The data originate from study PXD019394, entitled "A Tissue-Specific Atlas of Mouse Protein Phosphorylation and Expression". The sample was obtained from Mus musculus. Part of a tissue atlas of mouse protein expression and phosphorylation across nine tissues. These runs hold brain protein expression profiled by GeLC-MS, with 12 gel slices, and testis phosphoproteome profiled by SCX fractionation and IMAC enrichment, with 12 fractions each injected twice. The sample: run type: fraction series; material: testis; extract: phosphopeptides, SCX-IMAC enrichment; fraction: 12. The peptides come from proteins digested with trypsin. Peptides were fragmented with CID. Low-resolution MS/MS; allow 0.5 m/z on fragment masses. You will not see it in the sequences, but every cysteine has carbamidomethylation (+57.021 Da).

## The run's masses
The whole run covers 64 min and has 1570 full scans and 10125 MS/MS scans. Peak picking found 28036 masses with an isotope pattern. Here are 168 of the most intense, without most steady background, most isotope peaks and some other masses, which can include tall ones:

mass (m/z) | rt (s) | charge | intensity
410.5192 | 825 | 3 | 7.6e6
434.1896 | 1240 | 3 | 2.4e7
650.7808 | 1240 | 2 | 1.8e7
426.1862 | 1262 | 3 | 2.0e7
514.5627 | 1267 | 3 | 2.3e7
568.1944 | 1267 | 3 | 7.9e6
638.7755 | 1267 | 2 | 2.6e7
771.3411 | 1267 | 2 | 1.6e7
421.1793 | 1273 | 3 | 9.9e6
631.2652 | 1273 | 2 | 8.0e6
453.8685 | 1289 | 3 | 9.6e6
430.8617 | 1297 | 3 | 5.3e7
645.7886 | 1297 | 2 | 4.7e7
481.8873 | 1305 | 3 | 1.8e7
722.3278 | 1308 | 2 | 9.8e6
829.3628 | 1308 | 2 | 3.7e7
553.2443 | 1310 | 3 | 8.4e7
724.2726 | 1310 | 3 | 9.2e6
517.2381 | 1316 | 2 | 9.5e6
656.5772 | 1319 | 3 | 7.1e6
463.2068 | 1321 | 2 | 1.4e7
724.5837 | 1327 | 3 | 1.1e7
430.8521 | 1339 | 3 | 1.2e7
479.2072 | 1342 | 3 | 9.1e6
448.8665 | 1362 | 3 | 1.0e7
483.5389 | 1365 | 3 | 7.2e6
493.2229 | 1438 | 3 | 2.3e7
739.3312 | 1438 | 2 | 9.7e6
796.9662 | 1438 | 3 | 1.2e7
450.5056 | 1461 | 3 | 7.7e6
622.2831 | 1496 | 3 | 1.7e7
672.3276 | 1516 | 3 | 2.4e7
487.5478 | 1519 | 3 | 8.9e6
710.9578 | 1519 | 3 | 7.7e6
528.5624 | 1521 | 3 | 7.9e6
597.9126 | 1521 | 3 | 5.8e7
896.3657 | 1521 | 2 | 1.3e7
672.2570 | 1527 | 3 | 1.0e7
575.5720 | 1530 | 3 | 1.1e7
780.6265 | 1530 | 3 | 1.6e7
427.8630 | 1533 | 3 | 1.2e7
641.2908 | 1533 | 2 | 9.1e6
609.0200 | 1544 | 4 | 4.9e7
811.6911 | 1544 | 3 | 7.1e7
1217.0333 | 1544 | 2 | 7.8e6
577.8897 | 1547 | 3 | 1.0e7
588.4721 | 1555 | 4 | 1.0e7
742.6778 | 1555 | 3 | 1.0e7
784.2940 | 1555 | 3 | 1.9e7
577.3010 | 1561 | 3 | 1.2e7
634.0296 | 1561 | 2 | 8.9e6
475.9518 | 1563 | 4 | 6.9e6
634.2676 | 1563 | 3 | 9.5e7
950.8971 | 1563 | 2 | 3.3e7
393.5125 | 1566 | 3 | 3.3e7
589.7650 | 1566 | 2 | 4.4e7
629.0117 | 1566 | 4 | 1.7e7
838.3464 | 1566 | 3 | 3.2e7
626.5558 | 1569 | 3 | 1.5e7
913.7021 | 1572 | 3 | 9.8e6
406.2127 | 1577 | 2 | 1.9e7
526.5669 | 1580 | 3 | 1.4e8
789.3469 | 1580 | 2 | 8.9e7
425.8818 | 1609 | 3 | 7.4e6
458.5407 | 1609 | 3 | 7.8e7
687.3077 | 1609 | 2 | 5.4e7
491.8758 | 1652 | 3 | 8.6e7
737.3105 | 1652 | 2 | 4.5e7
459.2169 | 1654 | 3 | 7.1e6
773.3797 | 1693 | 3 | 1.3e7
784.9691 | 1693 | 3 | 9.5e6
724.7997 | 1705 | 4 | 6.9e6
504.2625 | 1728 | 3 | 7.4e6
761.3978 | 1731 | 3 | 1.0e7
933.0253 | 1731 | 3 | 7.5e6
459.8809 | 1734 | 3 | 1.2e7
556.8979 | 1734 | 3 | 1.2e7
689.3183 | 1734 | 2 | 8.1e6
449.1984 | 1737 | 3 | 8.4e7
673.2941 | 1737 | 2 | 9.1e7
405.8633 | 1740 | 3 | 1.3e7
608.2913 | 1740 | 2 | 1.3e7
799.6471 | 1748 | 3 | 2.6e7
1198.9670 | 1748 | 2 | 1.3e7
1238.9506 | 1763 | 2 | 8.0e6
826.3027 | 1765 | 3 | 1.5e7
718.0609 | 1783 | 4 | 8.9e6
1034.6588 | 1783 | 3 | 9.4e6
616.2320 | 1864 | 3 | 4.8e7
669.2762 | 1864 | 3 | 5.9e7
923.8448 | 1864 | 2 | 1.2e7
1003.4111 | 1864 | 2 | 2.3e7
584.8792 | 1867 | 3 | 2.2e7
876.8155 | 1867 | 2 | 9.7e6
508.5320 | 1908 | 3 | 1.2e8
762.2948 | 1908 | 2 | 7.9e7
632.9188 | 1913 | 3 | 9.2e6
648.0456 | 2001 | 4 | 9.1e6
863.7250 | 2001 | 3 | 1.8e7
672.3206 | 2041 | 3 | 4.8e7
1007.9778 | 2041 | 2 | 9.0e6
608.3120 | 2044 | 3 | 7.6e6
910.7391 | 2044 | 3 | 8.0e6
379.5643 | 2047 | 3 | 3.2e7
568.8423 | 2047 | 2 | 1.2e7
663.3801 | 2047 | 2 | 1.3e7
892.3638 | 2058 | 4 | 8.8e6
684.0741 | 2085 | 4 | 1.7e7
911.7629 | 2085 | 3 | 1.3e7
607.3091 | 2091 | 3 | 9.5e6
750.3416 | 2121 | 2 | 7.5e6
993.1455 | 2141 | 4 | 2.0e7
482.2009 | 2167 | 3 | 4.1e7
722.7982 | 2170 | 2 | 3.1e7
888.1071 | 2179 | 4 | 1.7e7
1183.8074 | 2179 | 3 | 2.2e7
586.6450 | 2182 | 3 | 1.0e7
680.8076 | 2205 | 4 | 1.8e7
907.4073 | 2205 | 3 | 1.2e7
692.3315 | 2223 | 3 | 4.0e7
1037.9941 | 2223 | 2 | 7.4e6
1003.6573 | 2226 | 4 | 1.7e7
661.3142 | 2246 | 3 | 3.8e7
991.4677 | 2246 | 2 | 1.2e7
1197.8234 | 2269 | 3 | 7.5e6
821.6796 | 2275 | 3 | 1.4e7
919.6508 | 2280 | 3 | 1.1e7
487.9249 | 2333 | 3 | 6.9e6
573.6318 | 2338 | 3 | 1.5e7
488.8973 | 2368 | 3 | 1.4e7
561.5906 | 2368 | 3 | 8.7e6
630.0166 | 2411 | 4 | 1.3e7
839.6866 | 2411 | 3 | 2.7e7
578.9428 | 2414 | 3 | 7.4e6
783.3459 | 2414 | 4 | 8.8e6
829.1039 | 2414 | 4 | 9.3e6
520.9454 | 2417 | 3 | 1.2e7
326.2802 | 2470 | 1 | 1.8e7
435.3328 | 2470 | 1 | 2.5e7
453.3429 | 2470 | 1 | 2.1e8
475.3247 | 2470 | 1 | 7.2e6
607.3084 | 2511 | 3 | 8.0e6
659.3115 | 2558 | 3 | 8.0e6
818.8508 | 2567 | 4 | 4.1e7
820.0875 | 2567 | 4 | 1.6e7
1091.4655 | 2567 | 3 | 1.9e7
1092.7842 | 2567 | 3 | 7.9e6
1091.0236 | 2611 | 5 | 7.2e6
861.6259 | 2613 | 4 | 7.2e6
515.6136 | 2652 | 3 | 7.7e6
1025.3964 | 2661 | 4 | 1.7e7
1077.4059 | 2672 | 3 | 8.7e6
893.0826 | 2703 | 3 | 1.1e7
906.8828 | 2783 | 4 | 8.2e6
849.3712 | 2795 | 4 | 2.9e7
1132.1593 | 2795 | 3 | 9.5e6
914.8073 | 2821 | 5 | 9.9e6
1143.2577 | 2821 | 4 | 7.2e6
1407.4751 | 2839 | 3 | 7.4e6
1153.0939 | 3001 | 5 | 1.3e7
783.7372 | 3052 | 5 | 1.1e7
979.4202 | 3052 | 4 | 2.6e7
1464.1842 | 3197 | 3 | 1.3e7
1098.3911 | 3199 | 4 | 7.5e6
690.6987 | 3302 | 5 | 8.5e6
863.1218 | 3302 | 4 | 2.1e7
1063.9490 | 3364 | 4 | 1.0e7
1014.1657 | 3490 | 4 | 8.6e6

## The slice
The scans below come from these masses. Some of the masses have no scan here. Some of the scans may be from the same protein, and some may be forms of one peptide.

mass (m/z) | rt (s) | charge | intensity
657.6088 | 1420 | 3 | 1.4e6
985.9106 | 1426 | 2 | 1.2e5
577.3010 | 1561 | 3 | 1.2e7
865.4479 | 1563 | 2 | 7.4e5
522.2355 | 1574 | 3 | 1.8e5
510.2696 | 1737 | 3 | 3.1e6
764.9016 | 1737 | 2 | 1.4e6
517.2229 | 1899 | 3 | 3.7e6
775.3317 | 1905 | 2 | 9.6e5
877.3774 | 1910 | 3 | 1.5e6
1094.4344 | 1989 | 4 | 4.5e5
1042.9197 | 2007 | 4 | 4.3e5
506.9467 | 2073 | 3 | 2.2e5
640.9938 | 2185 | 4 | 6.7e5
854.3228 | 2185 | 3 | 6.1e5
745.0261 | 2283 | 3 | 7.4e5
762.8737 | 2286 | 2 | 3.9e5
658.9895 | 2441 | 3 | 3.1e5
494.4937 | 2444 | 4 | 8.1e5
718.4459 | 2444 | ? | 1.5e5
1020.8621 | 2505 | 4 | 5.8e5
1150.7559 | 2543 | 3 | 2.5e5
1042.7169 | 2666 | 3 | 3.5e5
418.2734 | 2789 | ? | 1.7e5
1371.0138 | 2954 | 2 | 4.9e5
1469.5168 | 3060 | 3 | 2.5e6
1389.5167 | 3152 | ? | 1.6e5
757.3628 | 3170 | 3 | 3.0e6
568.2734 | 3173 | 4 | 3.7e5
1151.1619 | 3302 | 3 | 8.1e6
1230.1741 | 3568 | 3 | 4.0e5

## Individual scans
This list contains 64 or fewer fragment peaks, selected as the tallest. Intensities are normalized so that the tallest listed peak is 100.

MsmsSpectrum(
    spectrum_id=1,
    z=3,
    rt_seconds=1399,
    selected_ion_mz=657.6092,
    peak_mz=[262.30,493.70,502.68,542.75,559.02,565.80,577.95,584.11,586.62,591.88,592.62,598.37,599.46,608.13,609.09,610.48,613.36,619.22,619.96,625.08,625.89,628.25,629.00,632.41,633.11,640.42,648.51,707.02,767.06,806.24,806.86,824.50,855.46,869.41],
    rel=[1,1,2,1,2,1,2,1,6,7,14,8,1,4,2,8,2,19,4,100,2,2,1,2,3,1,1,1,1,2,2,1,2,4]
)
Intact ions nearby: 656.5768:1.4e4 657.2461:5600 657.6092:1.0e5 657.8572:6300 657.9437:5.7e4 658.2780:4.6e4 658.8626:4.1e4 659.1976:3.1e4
Best candidate: S[Phospho]RS[Phospho]TS[Phospho]KSKPNVPAESR
Confidence in the match: 25%
Runners-up: S[Phospho]RST[Phospho]S[Phospho]KSKPNVPAESR (prob. 10%); S[Phospho]RSTS[Phospho]KS[Phospho]KPNVPAESR (prob. 10%); S[Phospho]RS[Phospho]TSKS[Phospho]KPNVPAESR (prob. 10%)
Same sequence; the site is what is uncertain.
Protein: Serine/arginine-rich splicing factor 4 (Srsf4, Q8VE97), if the peptide is right
What each peak is (first sequence): {"608.13": "b10-H3PO4^2", "625.08": "prec-H3PO4^3", "869.41": "y8"}

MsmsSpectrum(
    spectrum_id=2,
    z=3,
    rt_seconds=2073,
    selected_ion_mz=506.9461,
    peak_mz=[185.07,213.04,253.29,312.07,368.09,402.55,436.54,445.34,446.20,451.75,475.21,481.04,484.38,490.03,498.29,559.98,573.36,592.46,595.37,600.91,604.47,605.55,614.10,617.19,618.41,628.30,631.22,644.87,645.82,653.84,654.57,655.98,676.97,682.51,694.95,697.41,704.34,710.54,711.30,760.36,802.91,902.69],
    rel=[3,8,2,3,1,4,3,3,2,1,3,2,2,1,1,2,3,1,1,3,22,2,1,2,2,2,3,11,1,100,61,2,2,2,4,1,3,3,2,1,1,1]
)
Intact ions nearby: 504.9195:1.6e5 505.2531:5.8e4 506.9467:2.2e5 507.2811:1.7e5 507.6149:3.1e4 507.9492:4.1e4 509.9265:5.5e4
Best candidate: VIVYRDGVGDGQLK
Confidence in the match: 99%
Protein: Piwi-like protein 1 (Piwil1, Q9JMB7)
What each peak is: {"185.07": "a2", "213.04": "b2", "312.07": "b3", "475.21": "b4", "604.47": "y11^2", "617.19": "y6", "631.22": "b5", "644.87": "y12-H2O^2", "653.84": "y12^2", "710.54": "y13^2"}

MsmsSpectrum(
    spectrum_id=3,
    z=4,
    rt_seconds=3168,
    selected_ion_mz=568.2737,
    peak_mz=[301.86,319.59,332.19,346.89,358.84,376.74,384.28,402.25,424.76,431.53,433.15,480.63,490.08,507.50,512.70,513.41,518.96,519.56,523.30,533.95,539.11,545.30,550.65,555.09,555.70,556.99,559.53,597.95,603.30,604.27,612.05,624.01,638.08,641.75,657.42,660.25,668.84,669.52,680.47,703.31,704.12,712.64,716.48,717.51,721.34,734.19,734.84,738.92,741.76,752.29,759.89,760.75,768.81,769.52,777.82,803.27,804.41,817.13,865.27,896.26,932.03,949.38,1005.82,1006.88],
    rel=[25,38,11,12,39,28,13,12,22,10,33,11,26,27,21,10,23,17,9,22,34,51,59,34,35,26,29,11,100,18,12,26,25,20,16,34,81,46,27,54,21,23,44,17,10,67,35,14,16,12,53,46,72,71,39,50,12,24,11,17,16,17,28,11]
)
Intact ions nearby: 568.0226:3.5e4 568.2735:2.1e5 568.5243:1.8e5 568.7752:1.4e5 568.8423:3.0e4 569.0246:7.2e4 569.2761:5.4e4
Best candidate: ARS[Phospho]NENLDKIDMSLDDIIK
Confidence in the match: 99%
Protein: UAP56-interacting factor (Fyttd1, Q91Z49)
What each peak is: {"319.59": "b5^2", "358.84": "y6^2", "376.74": "b6^2", "384.28": "b7-H3PO4^2", "433.15": "b7^2", "545.30": "y14^3", "555.09": "b9^2", "603.30": "y5", "604.27": "y5 M+1", "638.08": "b5", "668.84": "b11^2", "703.31": "y12^2", "716.48": "y6", "717.51": "y6 M+1", "752.29": "b6", "759.89": "y13^2", "777.82": "b13^2", "803.27": "y7", "804.41": "y7 M+1", "817.13": "y14^2", "865.27": "b7", "949.38": "b16^2", "1005.82": "b17^2"}

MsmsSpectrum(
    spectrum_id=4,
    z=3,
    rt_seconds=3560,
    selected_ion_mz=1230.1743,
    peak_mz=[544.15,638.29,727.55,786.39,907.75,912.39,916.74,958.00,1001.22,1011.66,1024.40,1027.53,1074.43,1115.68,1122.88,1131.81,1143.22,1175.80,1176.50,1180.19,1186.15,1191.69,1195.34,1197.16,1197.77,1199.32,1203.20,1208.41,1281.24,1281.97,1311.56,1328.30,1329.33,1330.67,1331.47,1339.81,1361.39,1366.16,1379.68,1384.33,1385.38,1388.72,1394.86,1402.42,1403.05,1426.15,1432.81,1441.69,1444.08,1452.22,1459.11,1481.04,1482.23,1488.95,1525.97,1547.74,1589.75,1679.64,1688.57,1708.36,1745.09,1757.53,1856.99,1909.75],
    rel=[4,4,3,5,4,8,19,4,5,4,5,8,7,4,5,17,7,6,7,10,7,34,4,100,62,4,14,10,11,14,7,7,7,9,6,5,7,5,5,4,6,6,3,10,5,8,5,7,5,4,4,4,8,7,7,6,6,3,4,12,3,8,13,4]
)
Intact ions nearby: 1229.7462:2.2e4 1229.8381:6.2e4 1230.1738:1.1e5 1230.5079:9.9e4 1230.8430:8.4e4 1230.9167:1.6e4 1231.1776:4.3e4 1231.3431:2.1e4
Best candidate: AKLNWLSVDFNNWKDWEDDS[Phospho]DEDM[Oxidation]SNFDR isolated at M+1
Confidence in the match: 90%
Protein: Prostaglandin E synthase 3 (Ptges3, Q9R0Q7)
What each peak is: {"638.29": "y5", "912.39": "b8", "916.74": "b15^2", "1027.53": "b9", "1131.81": "b18^2", "1180.19": "b19-H2O^2", "1191.69": "y18-H2O^2", "1197.16": "prec-H3PO4^3", "1208.41": "y19-H3PO4^2", "1281.24": "b21-H3PO4^2", "1281.97": "y20-H3PO4^2", "1328.30": "y11-H3PO4", "1329.33": "y11-H3PO4 M+1", "1402.42": "b12", "1403.05": "b23-H3PO4^2", "1452.22": "b23^2", "1488.95": "y24-H3PO4^2", "1708.36": "b28-H3PO4^2", "1757.53": "b28^2"}

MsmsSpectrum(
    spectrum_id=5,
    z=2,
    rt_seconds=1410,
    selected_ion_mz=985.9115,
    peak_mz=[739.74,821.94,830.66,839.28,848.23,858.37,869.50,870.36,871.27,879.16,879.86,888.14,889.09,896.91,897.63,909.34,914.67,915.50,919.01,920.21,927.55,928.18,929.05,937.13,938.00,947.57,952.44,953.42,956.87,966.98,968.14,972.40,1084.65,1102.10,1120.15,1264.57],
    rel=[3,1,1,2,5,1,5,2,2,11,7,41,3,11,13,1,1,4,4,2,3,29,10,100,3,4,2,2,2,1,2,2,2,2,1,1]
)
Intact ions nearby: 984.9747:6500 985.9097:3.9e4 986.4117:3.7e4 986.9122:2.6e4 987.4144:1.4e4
Best candidate: no confident match

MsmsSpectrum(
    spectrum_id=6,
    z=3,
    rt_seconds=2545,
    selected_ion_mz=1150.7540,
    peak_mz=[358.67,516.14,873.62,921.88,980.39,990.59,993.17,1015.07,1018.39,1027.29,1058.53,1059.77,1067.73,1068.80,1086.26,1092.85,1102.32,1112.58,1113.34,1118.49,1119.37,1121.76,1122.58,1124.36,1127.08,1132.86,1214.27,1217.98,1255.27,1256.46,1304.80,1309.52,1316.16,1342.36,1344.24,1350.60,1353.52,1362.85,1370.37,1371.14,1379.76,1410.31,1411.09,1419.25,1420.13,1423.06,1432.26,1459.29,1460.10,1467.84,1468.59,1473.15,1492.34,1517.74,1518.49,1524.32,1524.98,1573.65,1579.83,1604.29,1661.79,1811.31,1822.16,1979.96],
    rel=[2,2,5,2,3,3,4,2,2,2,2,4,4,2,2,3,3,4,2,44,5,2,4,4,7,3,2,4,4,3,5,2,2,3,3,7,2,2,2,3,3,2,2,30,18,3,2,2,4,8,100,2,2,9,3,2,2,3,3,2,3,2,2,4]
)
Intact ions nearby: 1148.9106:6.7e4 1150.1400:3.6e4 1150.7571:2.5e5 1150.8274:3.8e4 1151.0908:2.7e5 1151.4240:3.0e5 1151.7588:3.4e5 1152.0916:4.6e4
Best candidate: SAEEVPDDVDMEGNKES[Phospho]DDS[Phospho]DEEYDLTEK
Confidence in the match: 35%
Runners-up: SAEEVPDDVDMEGNKES[Phospho]DDSDEEYDLT[Phospho]EK (prob. 15%); SAEEVPDDVDMEGNKESDDS[Phospho]DEEYDLT[Phospho]EK (prob. 15%); SAEEVPDDVDMEGNKESDDS[Phospho]DEEY[Phospho]DLTEK (prob. 10%)
Same sequence; the site is what is uncertain.
Protein: WD repeat-containing protein 75 (Wdr75, Q3U821), if the peptide is right
What each peak is (first sequence): {"516.14": "b5", "873.62": "b16^2", "1018.39": "y17-H3PO4^2", "1058.53": "y17-H2O^2", "1118.49": "prec-H3PO4^3", "1304.80": "y21^2", "1419.25": "y24-H3PO4^2 or y23^2", "1467.84": "y24^2", "1517.74": "y25^2"}

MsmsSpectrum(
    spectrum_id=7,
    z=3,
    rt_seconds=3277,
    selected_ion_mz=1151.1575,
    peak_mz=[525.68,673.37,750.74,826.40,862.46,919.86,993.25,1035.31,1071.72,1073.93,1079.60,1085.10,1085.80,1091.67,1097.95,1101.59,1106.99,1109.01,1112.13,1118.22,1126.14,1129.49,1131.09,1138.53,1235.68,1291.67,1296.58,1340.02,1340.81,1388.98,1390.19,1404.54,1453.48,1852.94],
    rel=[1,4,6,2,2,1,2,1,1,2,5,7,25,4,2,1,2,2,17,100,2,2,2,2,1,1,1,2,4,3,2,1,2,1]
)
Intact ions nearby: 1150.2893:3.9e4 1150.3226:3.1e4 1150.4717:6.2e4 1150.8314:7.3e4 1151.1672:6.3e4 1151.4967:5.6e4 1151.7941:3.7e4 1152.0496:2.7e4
Best candidate: ASRDQDS[Phospho]S[Phospho]DDERALEDWVSSETTALPRPR isolated at M+2
Confidence in the match: 15%
Runners-up: ASRDQDSS[Phospho]DDERALEDWVSS[Phospho]ETTALPRPR isolated at M+2 (prob. 10%); ASRDQDSS[Phospho]DDERALEDWVS[Phospho]SETTALPRPR isolated at M+2 (prob. 10%); ASRDQDSS[Phospho]DDERALEDWVSSETT[Phospho]ALPRPR isolated at M+2 (prob. 5%)
Same sequence; the site is what is uncertain.
Protein: DDB1- and CUL4-associated factor 8 (Dcaf8, Q8N7N5), if the peptide is right
What each peak is (first sequence): {"673.37": "b6", "750.74": "y13^2", "1118.22": "prec-H3PO4^3", "1340.02": "y23-H3PO4^2", "1388.98": "y23^2"}

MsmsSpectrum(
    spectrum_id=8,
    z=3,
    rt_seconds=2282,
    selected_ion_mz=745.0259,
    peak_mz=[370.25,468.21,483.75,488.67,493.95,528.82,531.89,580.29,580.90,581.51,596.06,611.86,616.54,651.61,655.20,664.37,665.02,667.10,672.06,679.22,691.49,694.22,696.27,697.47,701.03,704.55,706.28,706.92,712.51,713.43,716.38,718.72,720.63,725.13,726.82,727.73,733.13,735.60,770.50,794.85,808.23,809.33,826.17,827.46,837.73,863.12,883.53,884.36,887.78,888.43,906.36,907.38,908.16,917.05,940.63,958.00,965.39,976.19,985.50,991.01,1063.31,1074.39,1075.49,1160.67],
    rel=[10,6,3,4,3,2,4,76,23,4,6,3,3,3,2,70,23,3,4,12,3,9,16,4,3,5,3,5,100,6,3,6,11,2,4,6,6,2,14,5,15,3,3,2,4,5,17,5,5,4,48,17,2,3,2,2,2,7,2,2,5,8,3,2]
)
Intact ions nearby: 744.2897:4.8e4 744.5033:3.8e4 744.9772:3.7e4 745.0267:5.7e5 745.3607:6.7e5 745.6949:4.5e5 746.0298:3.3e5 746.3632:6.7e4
Best candidate: SGRS[Phospho]PEPDPAPPKETLTFAR
Confidence in the match: 75%
Runners-up: S[Phospho]GRSPEPDPAPPKETLTFAR (prob. 15%)
Same sequence; the site is what is uncertain.
Protein: Centrosomal protein of 170 kDa protein B (Cep170b, Q80U49)
What each peak is (first sequence): {"370.25": "b4-H3PO4", "468.21": "b4", "488.67": "b10-H3PO4^2", "580.29": "y10^2", "664.37": "y12^2", "694.22": "b6", "712.51": "prec-H3PO4^3", "770.50": "y14^2", "808.23": "b8-H3PO4", "809.33": "b8-H3PO4 M+1", "883.53": "y16^2", "906.36": "b8", "907.38": "b8 M+1", "1074.39": "b10", "1075.49": "b10 M+1"}

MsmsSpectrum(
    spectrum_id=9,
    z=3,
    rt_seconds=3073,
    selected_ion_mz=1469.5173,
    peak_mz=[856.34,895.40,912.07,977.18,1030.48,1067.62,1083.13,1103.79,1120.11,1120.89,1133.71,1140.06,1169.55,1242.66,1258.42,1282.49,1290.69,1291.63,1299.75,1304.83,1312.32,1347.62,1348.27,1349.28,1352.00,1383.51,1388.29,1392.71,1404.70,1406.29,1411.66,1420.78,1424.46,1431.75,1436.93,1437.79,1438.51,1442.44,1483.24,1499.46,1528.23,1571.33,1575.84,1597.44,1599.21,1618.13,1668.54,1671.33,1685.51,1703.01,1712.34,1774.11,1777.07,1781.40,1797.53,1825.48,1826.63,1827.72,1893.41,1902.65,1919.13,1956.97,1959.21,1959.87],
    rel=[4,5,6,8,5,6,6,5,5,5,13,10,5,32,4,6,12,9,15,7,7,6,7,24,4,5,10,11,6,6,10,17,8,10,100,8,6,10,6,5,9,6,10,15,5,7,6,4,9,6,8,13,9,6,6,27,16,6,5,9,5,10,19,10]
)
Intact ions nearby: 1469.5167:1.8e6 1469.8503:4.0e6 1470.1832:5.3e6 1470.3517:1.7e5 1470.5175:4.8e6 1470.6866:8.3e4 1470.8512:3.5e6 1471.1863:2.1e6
Best candidate: FSEMMDHM[Oxidation]GGDEDVDLPEVDGADDDS[Phospho]QDS[Phospho]DDEKMPDLE
Confidence in the match: 35%
Runners-up: FSEMM[Oxidation]DHMGGDEDVDLPEVDGADDDS[Phospho]QDS[Phospho]DDEKMPDLE (prob. 30%); FSEM[Oxidation]MDHMGGDEDVDLPEVDGADDDS[Phospho]QDS[Phospho]DDEKMPDLE (prob. 25%)
Same sequence; the site is what is uncertain.
Protein: Prostaglandin E synthase 3 (Ptges3, Q9R0Q7)
What each peak is (first sequence): {"1133.71": "b20^2", "1242.66": "y22-H3PO4^2 or y21^2", "1258.42": "y10", "1282.49": "y22-H2O^2", "1348.27": "y23^2", "1383.51": "b12", "1404.70": "b26-H3PO4^2", "1420.78": "y37^3 or b37^3", "1436.93": "prec-H3PO4^3", "1528.23": "y27-H3PO4^2", "1597.44": "b14", "1668.54": "y13", "1685.51": "y14-H3PO4", "1825.48": "b16", "1826.63": "b16 M+1", "1919.13": "b34-H3PO4^2", "1956.97": "y34^2"}

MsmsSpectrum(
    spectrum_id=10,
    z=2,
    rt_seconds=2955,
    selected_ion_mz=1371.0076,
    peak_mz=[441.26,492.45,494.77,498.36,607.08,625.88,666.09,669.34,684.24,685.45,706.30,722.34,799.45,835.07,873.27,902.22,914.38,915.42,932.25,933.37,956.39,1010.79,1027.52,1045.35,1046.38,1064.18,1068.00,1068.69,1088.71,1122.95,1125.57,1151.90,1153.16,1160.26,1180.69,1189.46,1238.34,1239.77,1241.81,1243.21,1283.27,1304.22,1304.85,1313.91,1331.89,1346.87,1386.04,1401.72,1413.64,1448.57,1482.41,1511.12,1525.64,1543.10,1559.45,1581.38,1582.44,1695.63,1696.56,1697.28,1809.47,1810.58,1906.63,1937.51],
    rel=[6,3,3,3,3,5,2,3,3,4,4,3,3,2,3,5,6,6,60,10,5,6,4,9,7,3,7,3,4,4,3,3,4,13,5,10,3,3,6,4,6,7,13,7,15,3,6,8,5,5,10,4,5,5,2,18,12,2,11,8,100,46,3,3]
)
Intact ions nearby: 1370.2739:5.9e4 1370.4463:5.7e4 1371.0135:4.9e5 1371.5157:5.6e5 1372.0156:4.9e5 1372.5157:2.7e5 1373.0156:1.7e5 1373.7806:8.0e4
Best candidate: FSEMMDHMGGDEDVDLPEVDGADDD
Confidence in the match: 99%
Protein: Prostaglandin E synthase 3 (Ptges3, Q9R0Q7)
What each peak is: {"607.08": "y6", "706.30": "y7", "835.07": "y8", "914.38": "y9-H2O", "932.25": "y9", "933.37": "y9 M+1", "1045.35": "y10", "1046.38": "y10 M+1", "1160.26": "y11", "1189.46": "y22^2 or b22^2", "1238.34": "b11", "1304.85": "b24^2", "1482.41": "b13", "1581.38": "b14", "1582.44": "b14 M+1", "1696.56": "b15", "1809.47": "b16", "1810.58": "b16 M+1", "1906.63": "b17"}

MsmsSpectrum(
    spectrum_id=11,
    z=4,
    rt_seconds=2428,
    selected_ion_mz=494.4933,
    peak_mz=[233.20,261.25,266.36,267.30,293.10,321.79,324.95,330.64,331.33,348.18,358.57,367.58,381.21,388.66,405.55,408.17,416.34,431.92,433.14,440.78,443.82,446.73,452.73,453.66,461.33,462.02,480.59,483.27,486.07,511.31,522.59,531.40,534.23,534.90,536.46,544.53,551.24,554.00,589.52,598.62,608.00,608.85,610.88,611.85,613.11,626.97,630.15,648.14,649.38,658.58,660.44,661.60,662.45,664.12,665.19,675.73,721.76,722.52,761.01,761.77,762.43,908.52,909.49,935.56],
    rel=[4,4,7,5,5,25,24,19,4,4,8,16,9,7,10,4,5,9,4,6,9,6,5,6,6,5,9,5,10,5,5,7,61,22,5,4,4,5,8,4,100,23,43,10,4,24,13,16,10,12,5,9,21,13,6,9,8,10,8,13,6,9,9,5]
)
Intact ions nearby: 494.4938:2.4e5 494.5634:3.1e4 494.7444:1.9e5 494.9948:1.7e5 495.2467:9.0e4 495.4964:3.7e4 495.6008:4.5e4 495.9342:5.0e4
Best candidate: PLHGQDLFYEDEDLRK
Confidence in the match: 99%
Protein: Phosphofurin acidic cluster sorting protein 1 (Pacs1, Q8K212)
What each peak is: {"324.95": "b6^2", "405.55": "b4", "416.34": "y3", "531.40": "y4", "534.23": "y8^2", "536.46": "b9^2", "608.00": "y9^2", "626.97": "y15^3", "658.58": "b11^2", "660.44": "y5", "908.52": "b8"}

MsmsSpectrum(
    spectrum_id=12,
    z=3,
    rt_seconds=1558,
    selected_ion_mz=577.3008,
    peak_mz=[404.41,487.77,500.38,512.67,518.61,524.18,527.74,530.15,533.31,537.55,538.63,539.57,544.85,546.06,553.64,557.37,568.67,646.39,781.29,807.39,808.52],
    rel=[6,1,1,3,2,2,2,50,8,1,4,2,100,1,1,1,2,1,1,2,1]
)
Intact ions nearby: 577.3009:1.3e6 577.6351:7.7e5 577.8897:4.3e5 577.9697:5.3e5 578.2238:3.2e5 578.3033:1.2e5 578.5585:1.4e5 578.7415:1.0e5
Best candidate: TS[Phospho]PSKPSSAPALKPGPK
Confidence in the match: 40%
Runners-up: TSPS[Phospho]KPSSAPALKPGPK (prob. 5%); T[Phospho]SPSKPSSAPALKPGPK (prob. 5%)
Same sequence; the site is what is uncertain.
Protein: Microtubule-associated protein 4 (Map4, P27546), if the peptide is right
What each peak is (first sequence): {"404.41": "y8^2", "544.85": "prec-H3PO4^3"}

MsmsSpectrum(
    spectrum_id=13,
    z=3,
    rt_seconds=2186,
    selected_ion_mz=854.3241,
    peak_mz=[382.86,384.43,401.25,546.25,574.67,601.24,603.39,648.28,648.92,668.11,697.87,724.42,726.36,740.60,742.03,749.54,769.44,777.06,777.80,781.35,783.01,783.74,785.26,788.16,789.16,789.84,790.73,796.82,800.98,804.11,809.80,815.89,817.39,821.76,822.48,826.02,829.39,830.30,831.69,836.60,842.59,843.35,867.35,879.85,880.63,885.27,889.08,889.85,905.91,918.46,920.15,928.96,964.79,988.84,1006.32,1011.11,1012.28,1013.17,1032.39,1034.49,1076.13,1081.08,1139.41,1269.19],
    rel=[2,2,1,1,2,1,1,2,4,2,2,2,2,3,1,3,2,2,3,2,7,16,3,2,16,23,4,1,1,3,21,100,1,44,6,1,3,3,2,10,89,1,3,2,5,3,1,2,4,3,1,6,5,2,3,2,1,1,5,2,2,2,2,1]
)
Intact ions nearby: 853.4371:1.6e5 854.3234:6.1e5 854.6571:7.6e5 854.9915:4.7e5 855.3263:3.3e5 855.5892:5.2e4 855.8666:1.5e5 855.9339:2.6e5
Best candidate: ERDHS[Phospho]PT[Phospho]PSVFNS[Phospho]DEERYR
Confidence in the match: 90%
Runners-up: ERDHS[Phospho]PTPS[Phospho]VFNS[Phospho]DEERYR (prob. 5%)
Same sequence; the site is what is uncertain.
Protein: Pre-mRNA 3'-end-processing factor FIP1 (Fip1l1, Q9D824)
What each peak is (first sequence): {"648.28": "y9^2", "697.87": "y10^2", "785.26": "b6-NH3", "789.84": "y12^2", "821.76": "prec-H3PO4^3", "867.35": "y6", "885.27": "b7-H3PO4", "928.96": "y14^2"}

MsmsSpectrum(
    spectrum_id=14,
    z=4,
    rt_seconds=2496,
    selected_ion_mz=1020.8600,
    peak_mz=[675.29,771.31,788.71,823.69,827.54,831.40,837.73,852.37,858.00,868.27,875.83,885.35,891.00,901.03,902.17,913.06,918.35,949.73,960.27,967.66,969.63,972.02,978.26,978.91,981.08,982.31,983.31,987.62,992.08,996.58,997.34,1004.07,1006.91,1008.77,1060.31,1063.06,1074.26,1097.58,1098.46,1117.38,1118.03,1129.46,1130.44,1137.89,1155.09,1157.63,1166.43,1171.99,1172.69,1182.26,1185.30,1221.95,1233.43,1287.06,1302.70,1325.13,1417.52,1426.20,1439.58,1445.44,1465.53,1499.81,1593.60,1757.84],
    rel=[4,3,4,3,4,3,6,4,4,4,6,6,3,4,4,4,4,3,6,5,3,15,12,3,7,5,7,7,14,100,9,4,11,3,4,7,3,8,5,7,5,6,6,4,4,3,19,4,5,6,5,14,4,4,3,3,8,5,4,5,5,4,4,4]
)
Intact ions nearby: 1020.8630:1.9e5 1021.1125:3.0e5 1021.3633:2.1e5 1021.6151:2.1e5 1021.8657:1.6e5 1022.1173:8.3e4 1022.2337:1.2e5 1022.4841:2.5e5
Best candidate: unknown

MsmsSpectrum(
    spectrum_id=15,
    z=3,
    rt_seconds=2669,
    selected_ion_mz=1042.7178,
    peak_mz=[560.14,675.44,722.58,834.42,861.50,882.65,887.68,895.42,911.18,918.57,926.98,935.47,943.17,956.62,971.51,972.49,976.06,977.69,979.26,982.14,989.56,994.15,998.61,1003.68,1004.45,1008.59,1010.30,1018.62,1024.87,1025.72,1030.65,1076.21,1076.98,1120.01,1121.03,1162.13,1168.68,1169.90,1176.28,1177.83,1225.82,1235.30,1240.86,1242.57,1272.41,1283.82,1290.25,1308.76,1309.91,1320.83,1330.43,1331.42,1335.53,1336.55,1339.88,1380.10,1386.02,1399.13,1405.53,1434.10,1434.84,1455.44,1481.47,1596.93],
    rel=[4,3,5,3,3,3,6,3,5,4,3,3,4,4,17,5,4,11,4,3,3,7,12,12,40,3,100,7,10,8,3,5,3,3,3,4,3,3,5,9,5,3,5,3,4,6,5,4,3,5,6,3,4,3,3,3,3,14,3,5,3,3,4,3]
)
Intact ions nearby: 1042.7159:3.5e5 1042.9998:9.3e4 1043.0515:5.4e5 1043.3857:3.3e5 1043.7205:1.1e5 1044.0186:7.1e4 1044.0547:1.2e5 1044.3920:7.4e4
Best candidate: VTETEDDSDS[Phospho]DS[Phospho]DDDEDDVHVTIGDIK
Confidence in the match: 40%
Runners-up: VTETEDDS[Phospho]DSDS[Phospho]DDDEDDVHVTIGDIK (prob. 35%); VTETEDDSDS[Phospho]DSDDDEDDVHVT[Phospho]IGDIK (prob. 10%); VTETEDDS[Phospho]DSDSDDDEDDVHVT[Phospho]IGDIK (prob. 10%)
Same sequence; the site is what is uncertain.
Protein: Pre-mRNA 3'-end-processing factor FIP1 (Fip1l1, Q9D824)
What each peak is (first sequence): {"560.14": "b5", "675.44": "b6", "882.65": "y8", "935.47": "y17-H3PO4^2", "1010.30": "prec-H3PO4^3", "1120.01": "y20-H3PO4^2", "1177.83": "y21-H3PO4^2", "1240.86": "b21^2", "1242.57": "b22-H3PO4^2", "1399.13": "y24^2", "1434.10": "b25^2"}

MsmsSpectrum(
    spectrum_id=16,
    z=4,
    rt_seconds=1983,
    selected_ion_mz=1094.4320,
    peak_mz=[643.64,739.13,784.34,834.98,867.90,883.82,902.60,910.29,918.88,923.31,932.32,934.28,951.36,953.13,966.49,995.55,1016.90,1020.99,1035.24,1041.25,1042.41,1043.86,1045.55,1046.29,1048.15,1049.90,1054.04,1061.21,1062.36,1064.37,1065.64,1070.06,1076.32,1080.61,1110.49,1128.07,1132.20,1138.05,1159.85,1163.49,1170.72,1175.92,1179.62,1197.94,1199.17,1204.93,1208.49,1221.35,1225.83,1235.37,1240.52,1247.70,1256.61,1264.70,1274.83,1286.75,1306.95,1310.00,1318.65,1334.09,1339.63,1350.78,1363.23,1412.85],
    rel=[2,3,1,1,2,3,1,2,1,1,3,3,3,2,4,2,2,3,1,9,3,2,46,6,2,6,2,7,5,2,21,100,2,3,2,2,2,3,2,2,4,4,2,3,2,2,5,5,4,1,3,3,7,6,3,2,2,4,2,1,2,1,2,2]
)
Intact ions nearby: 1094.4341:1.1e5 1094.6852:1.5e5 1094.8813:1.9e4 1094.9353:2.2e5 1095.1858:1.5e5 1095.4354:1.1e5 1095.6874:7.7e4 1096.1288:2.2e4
Best candidate: unassigned

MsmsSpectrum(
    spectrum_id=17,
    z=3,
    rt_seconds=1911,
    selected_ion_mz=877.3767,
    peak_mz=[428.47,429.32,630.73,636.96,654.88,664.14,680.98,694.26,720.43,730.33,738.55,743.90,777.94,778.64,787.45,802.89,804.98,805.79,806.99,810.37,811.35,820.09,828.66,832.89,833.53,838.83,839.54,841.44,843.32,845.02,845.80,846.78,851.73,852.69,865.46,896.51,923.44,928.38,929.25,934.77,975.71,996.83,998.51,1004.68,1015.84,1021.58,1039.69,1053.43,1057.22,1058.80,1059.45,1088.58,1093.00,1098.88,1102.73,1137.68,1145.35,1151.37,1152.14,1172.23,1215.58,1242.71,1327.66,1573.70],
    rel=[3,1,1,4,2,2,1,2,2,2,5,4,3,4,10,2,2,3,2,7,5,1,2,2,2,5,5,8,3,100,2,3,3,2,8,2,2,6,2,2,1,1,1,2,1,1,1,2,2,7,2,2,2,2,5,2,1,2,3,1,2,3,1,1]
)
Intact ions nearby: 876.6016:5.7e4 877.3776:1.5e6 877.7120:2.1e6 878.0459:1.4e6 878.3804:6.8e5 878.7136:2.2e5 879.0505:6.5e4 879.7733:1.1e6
Best candidate: LSKSGS[Phospho]EDEMKDADESPGSGDAPLK
Confidence in the match: 65%
Runners-up: LSKS[Phospho]GSEDEMKDADESPGSGDAPLK (prob. 30%)
Same sequence; the site is what is uncertain.
Protein: Calmegin (Clgn, P52194)
What each peak is (first sequence): {"636.96": "b11^2", "738.55": "b14-H3PO4^2", "743.90": "y15^2", "787.45": "b14^2", "802.89": "b15-H3PO4^2", "841.44": "y9", "845.02": "prec-H3PO4^3", "846.78": "b16-H3PO4^2", "851.73": "b15^2", "923.44": "b18-H3PO4^2", "928.38": "y10", "929.25": "y10 M+1", "1053.43": "b21-H3PO4^2", "1088.58": "b22-H3PO4^2", "1102.73": "y22-H3PO4^2", "1151.37": "y22^2", "1242.71": "b24^2"}

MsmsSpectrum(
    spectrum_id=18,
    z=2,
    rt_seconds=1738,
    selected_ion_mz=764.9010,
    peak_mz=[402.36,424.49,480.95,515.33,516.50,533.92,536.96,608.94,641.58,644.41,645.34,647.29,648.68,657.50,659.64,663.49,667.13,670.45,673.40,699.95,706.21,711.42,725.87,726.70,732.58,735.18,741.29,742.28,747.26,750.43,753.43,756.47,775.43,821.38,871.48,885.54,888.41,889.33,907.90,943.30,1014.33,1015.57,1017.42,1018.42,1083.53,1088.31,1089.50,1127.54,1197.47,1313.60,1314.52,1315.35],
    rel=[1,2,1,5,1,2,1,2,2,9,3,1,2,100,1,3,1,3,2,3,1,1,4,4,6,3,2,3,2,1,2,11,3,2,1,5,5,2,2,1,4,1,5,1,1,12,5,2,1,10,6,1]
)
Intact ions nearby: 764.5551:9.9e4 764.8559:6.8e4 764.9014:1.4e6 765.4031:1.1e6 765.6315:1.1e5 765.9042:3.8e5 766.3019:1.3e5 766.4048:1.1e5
Best candidate: [Acetyl]-TLEEELQEAIRR
Confidence in the match: 90%
Protein: MEF2-activating motif and SAP domain-containing transcriptional regulator (Mamstr, Q0ZCJ7)
What each peak is: {"644.41": "y5 or b5"}

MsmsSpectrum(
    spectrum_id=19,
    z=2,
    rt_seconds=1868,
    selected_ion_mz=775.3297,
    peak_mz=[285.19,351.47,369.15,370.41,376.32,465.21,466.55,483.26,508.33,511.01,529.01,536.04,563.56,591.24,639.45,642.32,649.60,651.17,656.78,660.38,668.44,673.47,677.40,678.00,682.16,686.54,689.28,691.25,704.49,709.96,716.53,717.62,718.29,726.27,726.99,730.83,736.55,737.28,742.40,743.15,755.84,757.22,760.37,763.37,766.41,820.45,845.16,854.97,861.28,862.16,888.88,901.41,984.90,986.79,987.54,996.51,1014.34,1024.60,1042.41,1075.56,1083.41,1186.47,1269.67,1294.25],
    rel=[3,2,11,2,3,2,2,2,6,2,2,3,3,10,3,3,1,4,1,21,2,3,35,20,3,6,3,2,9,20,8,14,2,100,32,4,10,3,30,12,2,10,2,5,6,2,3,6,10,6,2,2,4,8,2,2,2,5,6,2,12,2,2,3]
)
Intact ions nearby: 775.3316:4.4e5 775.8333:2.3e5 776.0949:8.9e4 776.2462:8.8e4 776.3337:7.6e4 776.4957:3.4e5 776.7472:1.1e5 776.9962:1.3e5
Best candidate: VRHDT[Phospho]PDLS[Phospho]PPR
Confidence in the match: 99%
Protein: BUD13 homolog (Bud13, Q8R149)
What each peak is: {"369.15": "y3", "376.32": "b3-NH3", "508.33": "b4", "536.04": "y4", "591.24": "b5-H3PO4", "689.28": "b5", "726.27": "prec-H3PO4^2", "763.37": "y7-H3PO4", "766.41": "prec-H2O^2", "861.28": "y7", "862.16": "y7 M+1", "901.41": "b7", "996.51": "b8-H2O", "1014.34": "b8", "1042.41": "y8", "1083.41": "b9-H3PO4"}

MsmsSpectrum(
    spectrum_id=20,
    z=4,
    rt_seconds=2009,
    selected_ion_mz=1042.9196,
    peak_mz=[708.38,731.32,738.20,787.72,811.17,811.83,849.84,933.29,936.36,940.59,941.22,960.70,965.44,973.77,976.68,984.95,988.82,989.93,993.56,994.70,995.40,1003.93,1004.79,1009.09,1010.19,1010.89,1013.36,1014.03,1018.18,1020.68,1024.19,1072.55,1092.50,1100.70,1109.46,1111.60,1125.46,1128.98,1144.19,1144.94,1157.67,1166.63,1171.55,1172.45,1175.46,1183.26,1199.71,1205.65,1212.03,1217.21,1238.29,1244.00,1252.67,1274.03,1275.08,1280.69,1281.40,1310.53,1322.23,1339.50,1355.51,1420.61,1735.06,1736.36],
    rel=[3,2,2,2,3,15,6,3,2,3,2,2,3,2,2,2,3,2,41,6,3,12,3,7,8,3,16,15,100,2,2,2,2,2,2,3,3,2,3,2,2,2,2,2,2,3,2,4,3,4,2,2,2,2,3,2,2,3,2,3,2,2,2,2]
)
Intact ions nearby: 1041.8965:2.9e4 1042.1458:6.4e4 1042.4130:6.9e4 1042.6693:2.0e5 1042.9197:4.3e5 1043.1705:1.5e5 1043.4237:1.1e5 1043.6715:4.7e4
Best candidate: VLQDS[Phospho]DS[Phospho]EAEDRDDAPEKPTYDDSAEDTQENLHSGK isolated at M+2
Confidence in the match: 45%
Runners-up: VLQDS[Phospho]DSEAEDRDDAPEKPT[Phospho]YDDSAEDTQENLHSGK isolated at M+2 (prob. 5%); VLQDS[Phospho]DSEAEDRDDAPEKPTYDDS[Phospho]AEDTQENLHSGK isolated at M+2 (prob. 5%); VLQDS[Phospho]DSEAEDRDDAPEKPTYDDSAEDTQENLHS[Phospho]GK isolated at M+2 (prob. 5%)
Same sequence; the site is what is uncertain.
Protein: Claspin (Clspn, Q80YR7), if the peptide is right
What each peak is (first sequence): {"708.38": "y13^2", "738.20": "b6", "811.83": "y22^3", "936.36": "b8-H3PO4", "1003.93": "y18^2", "1013.36": "y9", "1014.03": "b26^3", "1018.18": "prec-H3PO4^4"}

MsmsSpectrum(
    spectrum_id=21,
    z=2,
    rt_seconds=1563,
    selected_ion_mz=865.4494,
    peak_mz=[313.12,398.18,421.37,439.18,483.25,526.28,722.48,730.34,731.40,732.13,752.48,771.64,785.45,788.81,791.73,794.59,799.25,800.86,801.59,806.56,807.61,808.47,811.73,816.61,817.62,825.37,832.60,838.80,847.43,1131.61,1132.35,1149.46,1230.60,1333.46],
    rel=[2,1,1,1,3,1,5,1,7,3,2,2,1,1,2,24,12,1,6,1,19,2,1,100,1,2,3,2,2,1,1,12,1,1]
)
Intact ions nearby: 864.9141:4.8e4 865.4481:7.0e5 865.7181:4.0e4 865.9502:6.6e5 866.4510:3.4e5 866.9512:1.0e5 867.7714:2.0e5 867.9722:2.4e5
Best candidate: TS[Phospho]PSKPSSAPALKPGPK
Confidence in the match: 75%
Runners-up: T[Phospho]SPSKPSSAPALKPGPK (prob. 5%)
Same sequence; the site is what is uncertain.
Protein: Microtubule-associated protein 4 (Map4, P27546), if the peptide is right
What each peak is (first sequence): {"483.25": "b5-H3PO4", "722.48": "y15-H2O^2", "731.40": "y15^2", "807.61": "y8", "808.47": "y8 M+1", "816.61": "prec-H3PO4^2", "825.37": "b9-H3PO4", "1149.46": "y12"}

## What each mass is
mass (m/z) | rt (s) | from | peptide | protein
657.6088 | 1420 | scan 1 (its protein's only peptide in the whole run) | S[Phospho]RS[Phospho]TS[Phospho]KSKPNVPAESR (only a guess) | Srsf4, if the peptide is right (rests on one peptide)
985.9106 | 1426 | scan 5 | unassigned | -
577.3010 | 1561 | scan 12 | TS[Phospho]PSKPSSAPALKPGPK (only a guess) | Map4, if the peptide is right
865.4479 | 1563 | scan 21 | TS[Phospho]PSKPSSAPALKPGPK (uncertain) | Map4, if the peptide is right
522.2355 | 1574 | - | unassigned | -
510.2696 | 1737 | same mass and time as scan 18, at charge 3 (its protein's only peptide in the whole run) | [Acetyl]-TLEEELQEAIRR | Mamstr (rests on one peptide)
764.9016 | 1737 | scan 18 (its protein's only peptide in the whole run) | [Acetyl]-TLEEELQEAIRR | Mamstr (rests on one peptide)
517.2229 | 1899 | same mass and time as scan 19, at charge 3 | VRHDT[Phospho]PDLS[Phospho]PPR | Bud13
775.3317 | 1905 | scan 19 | VRHDT[Phospho]PDLS[Phospho]PPR | Bud13
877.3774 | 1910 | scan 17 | LSKSGS[Phospho]EDEMKDADESPGSGDAPLK (site uncertain) | Clgn
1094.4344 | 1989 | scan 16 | unassigned | -
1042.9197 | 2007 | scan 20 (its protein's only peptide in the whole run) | VLQDS[Phospho]DS[Phospho]EAEDRDDAPEKPTYDDSAEDTQENLHSGK isolated at M+2 (only a guess) | Clspn, if the peptide is right (rests on one peptide)
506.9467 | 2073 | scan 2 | VIVYRDGVGDGQLK | Piwil1
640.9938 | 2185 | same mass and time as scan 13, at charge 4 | ERDHS[Phospho]PT[Phospho]PSVFNS[Phospho]DEERYR (site uncertain) | Fip1l1
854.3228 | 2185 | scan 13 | ERDHS[Phospho]PT[Phospho]PSVFNS[Phospho]DEERYR (site uncertain) | Fip1l1
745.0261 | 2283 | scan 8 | SGRS[Phospho]PEPDPAPPKETLTFAR (site uncertain) | Cep170b
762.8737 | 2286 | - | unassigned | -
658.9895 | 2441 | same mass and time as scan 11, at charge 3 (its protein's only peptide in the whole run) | PLHGQDLFYEDEDLRK | Pacs1 (rests on one peptide)
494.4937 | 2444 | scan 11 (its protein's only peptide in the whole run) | PLHGQDLFYEDEDLRK | Pacs1 (rests on one peptide)
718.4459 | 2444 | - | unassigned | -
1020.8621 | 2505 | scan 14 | unassigned | -
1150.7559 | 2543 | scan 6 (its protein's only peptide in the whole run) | SAEEVPDDVDMEGNKES[Phospho]DDS[Phospho]DEEYDLTEK (only a guess) | Wdr75, if the peptide is right (rests on one peptide)
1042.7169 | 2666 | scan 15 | VTETEDDSDS[Phospho]DS[Phospho]DDDEDDVHVTIGDIK (site uncertain) | Fip1l1
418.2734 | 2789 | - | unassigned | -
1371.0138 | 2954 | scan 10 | FSEMMDHMGGDEDVDLPEVDGADDD | Ptges3
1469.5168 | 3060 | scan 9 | FSEMMDHM[Oxidation]GGDEDVDLPEVDGADDDS[Phospho]QDS[Phospho]DDEKMPDLE (site uncertain) | Ptges3
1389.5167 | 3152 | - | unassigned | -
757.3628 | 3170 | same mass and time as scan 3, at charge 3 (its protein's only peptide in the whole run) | ARS[Phospho]NENLDKIDMSLDDIIK | Fyttd1 (rests on one peptide)
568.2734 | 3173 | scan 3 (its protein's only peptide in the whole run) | ARS[Phospho]NENLDKIDMSLDDIIK | Fyttd1 (rests on one peptide)
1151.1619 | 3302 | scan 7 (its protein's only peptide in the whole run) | ASRDQDS[Phospho]S[Phospho]DDERALEDWVSSETTALPRPR isolated at M+2 (only a guess) | Dcaf8, if the peptide is right (rests on one peptide)
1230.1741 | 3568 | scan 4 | AKLNWLSVDFNNWKDWEDDS[Phospho]DEDM[Oxidation]SNFDR isolated at M+1 | Ptges3

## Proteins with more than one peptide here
- Scans 4, 9 and 10: 3 peptides of Prostaglandin E synthase 3 (Ptges3, Q9R0Q7). These scans cover residues 94-160 of its 160 residues.
- Scans 13 and 15: 2 peptides of Pre-mRNA 3'-end-processing factor FIP1 (Fip1l1, Q9D824). These scans cover residues 77-103 and 475-493 of its 581 residues.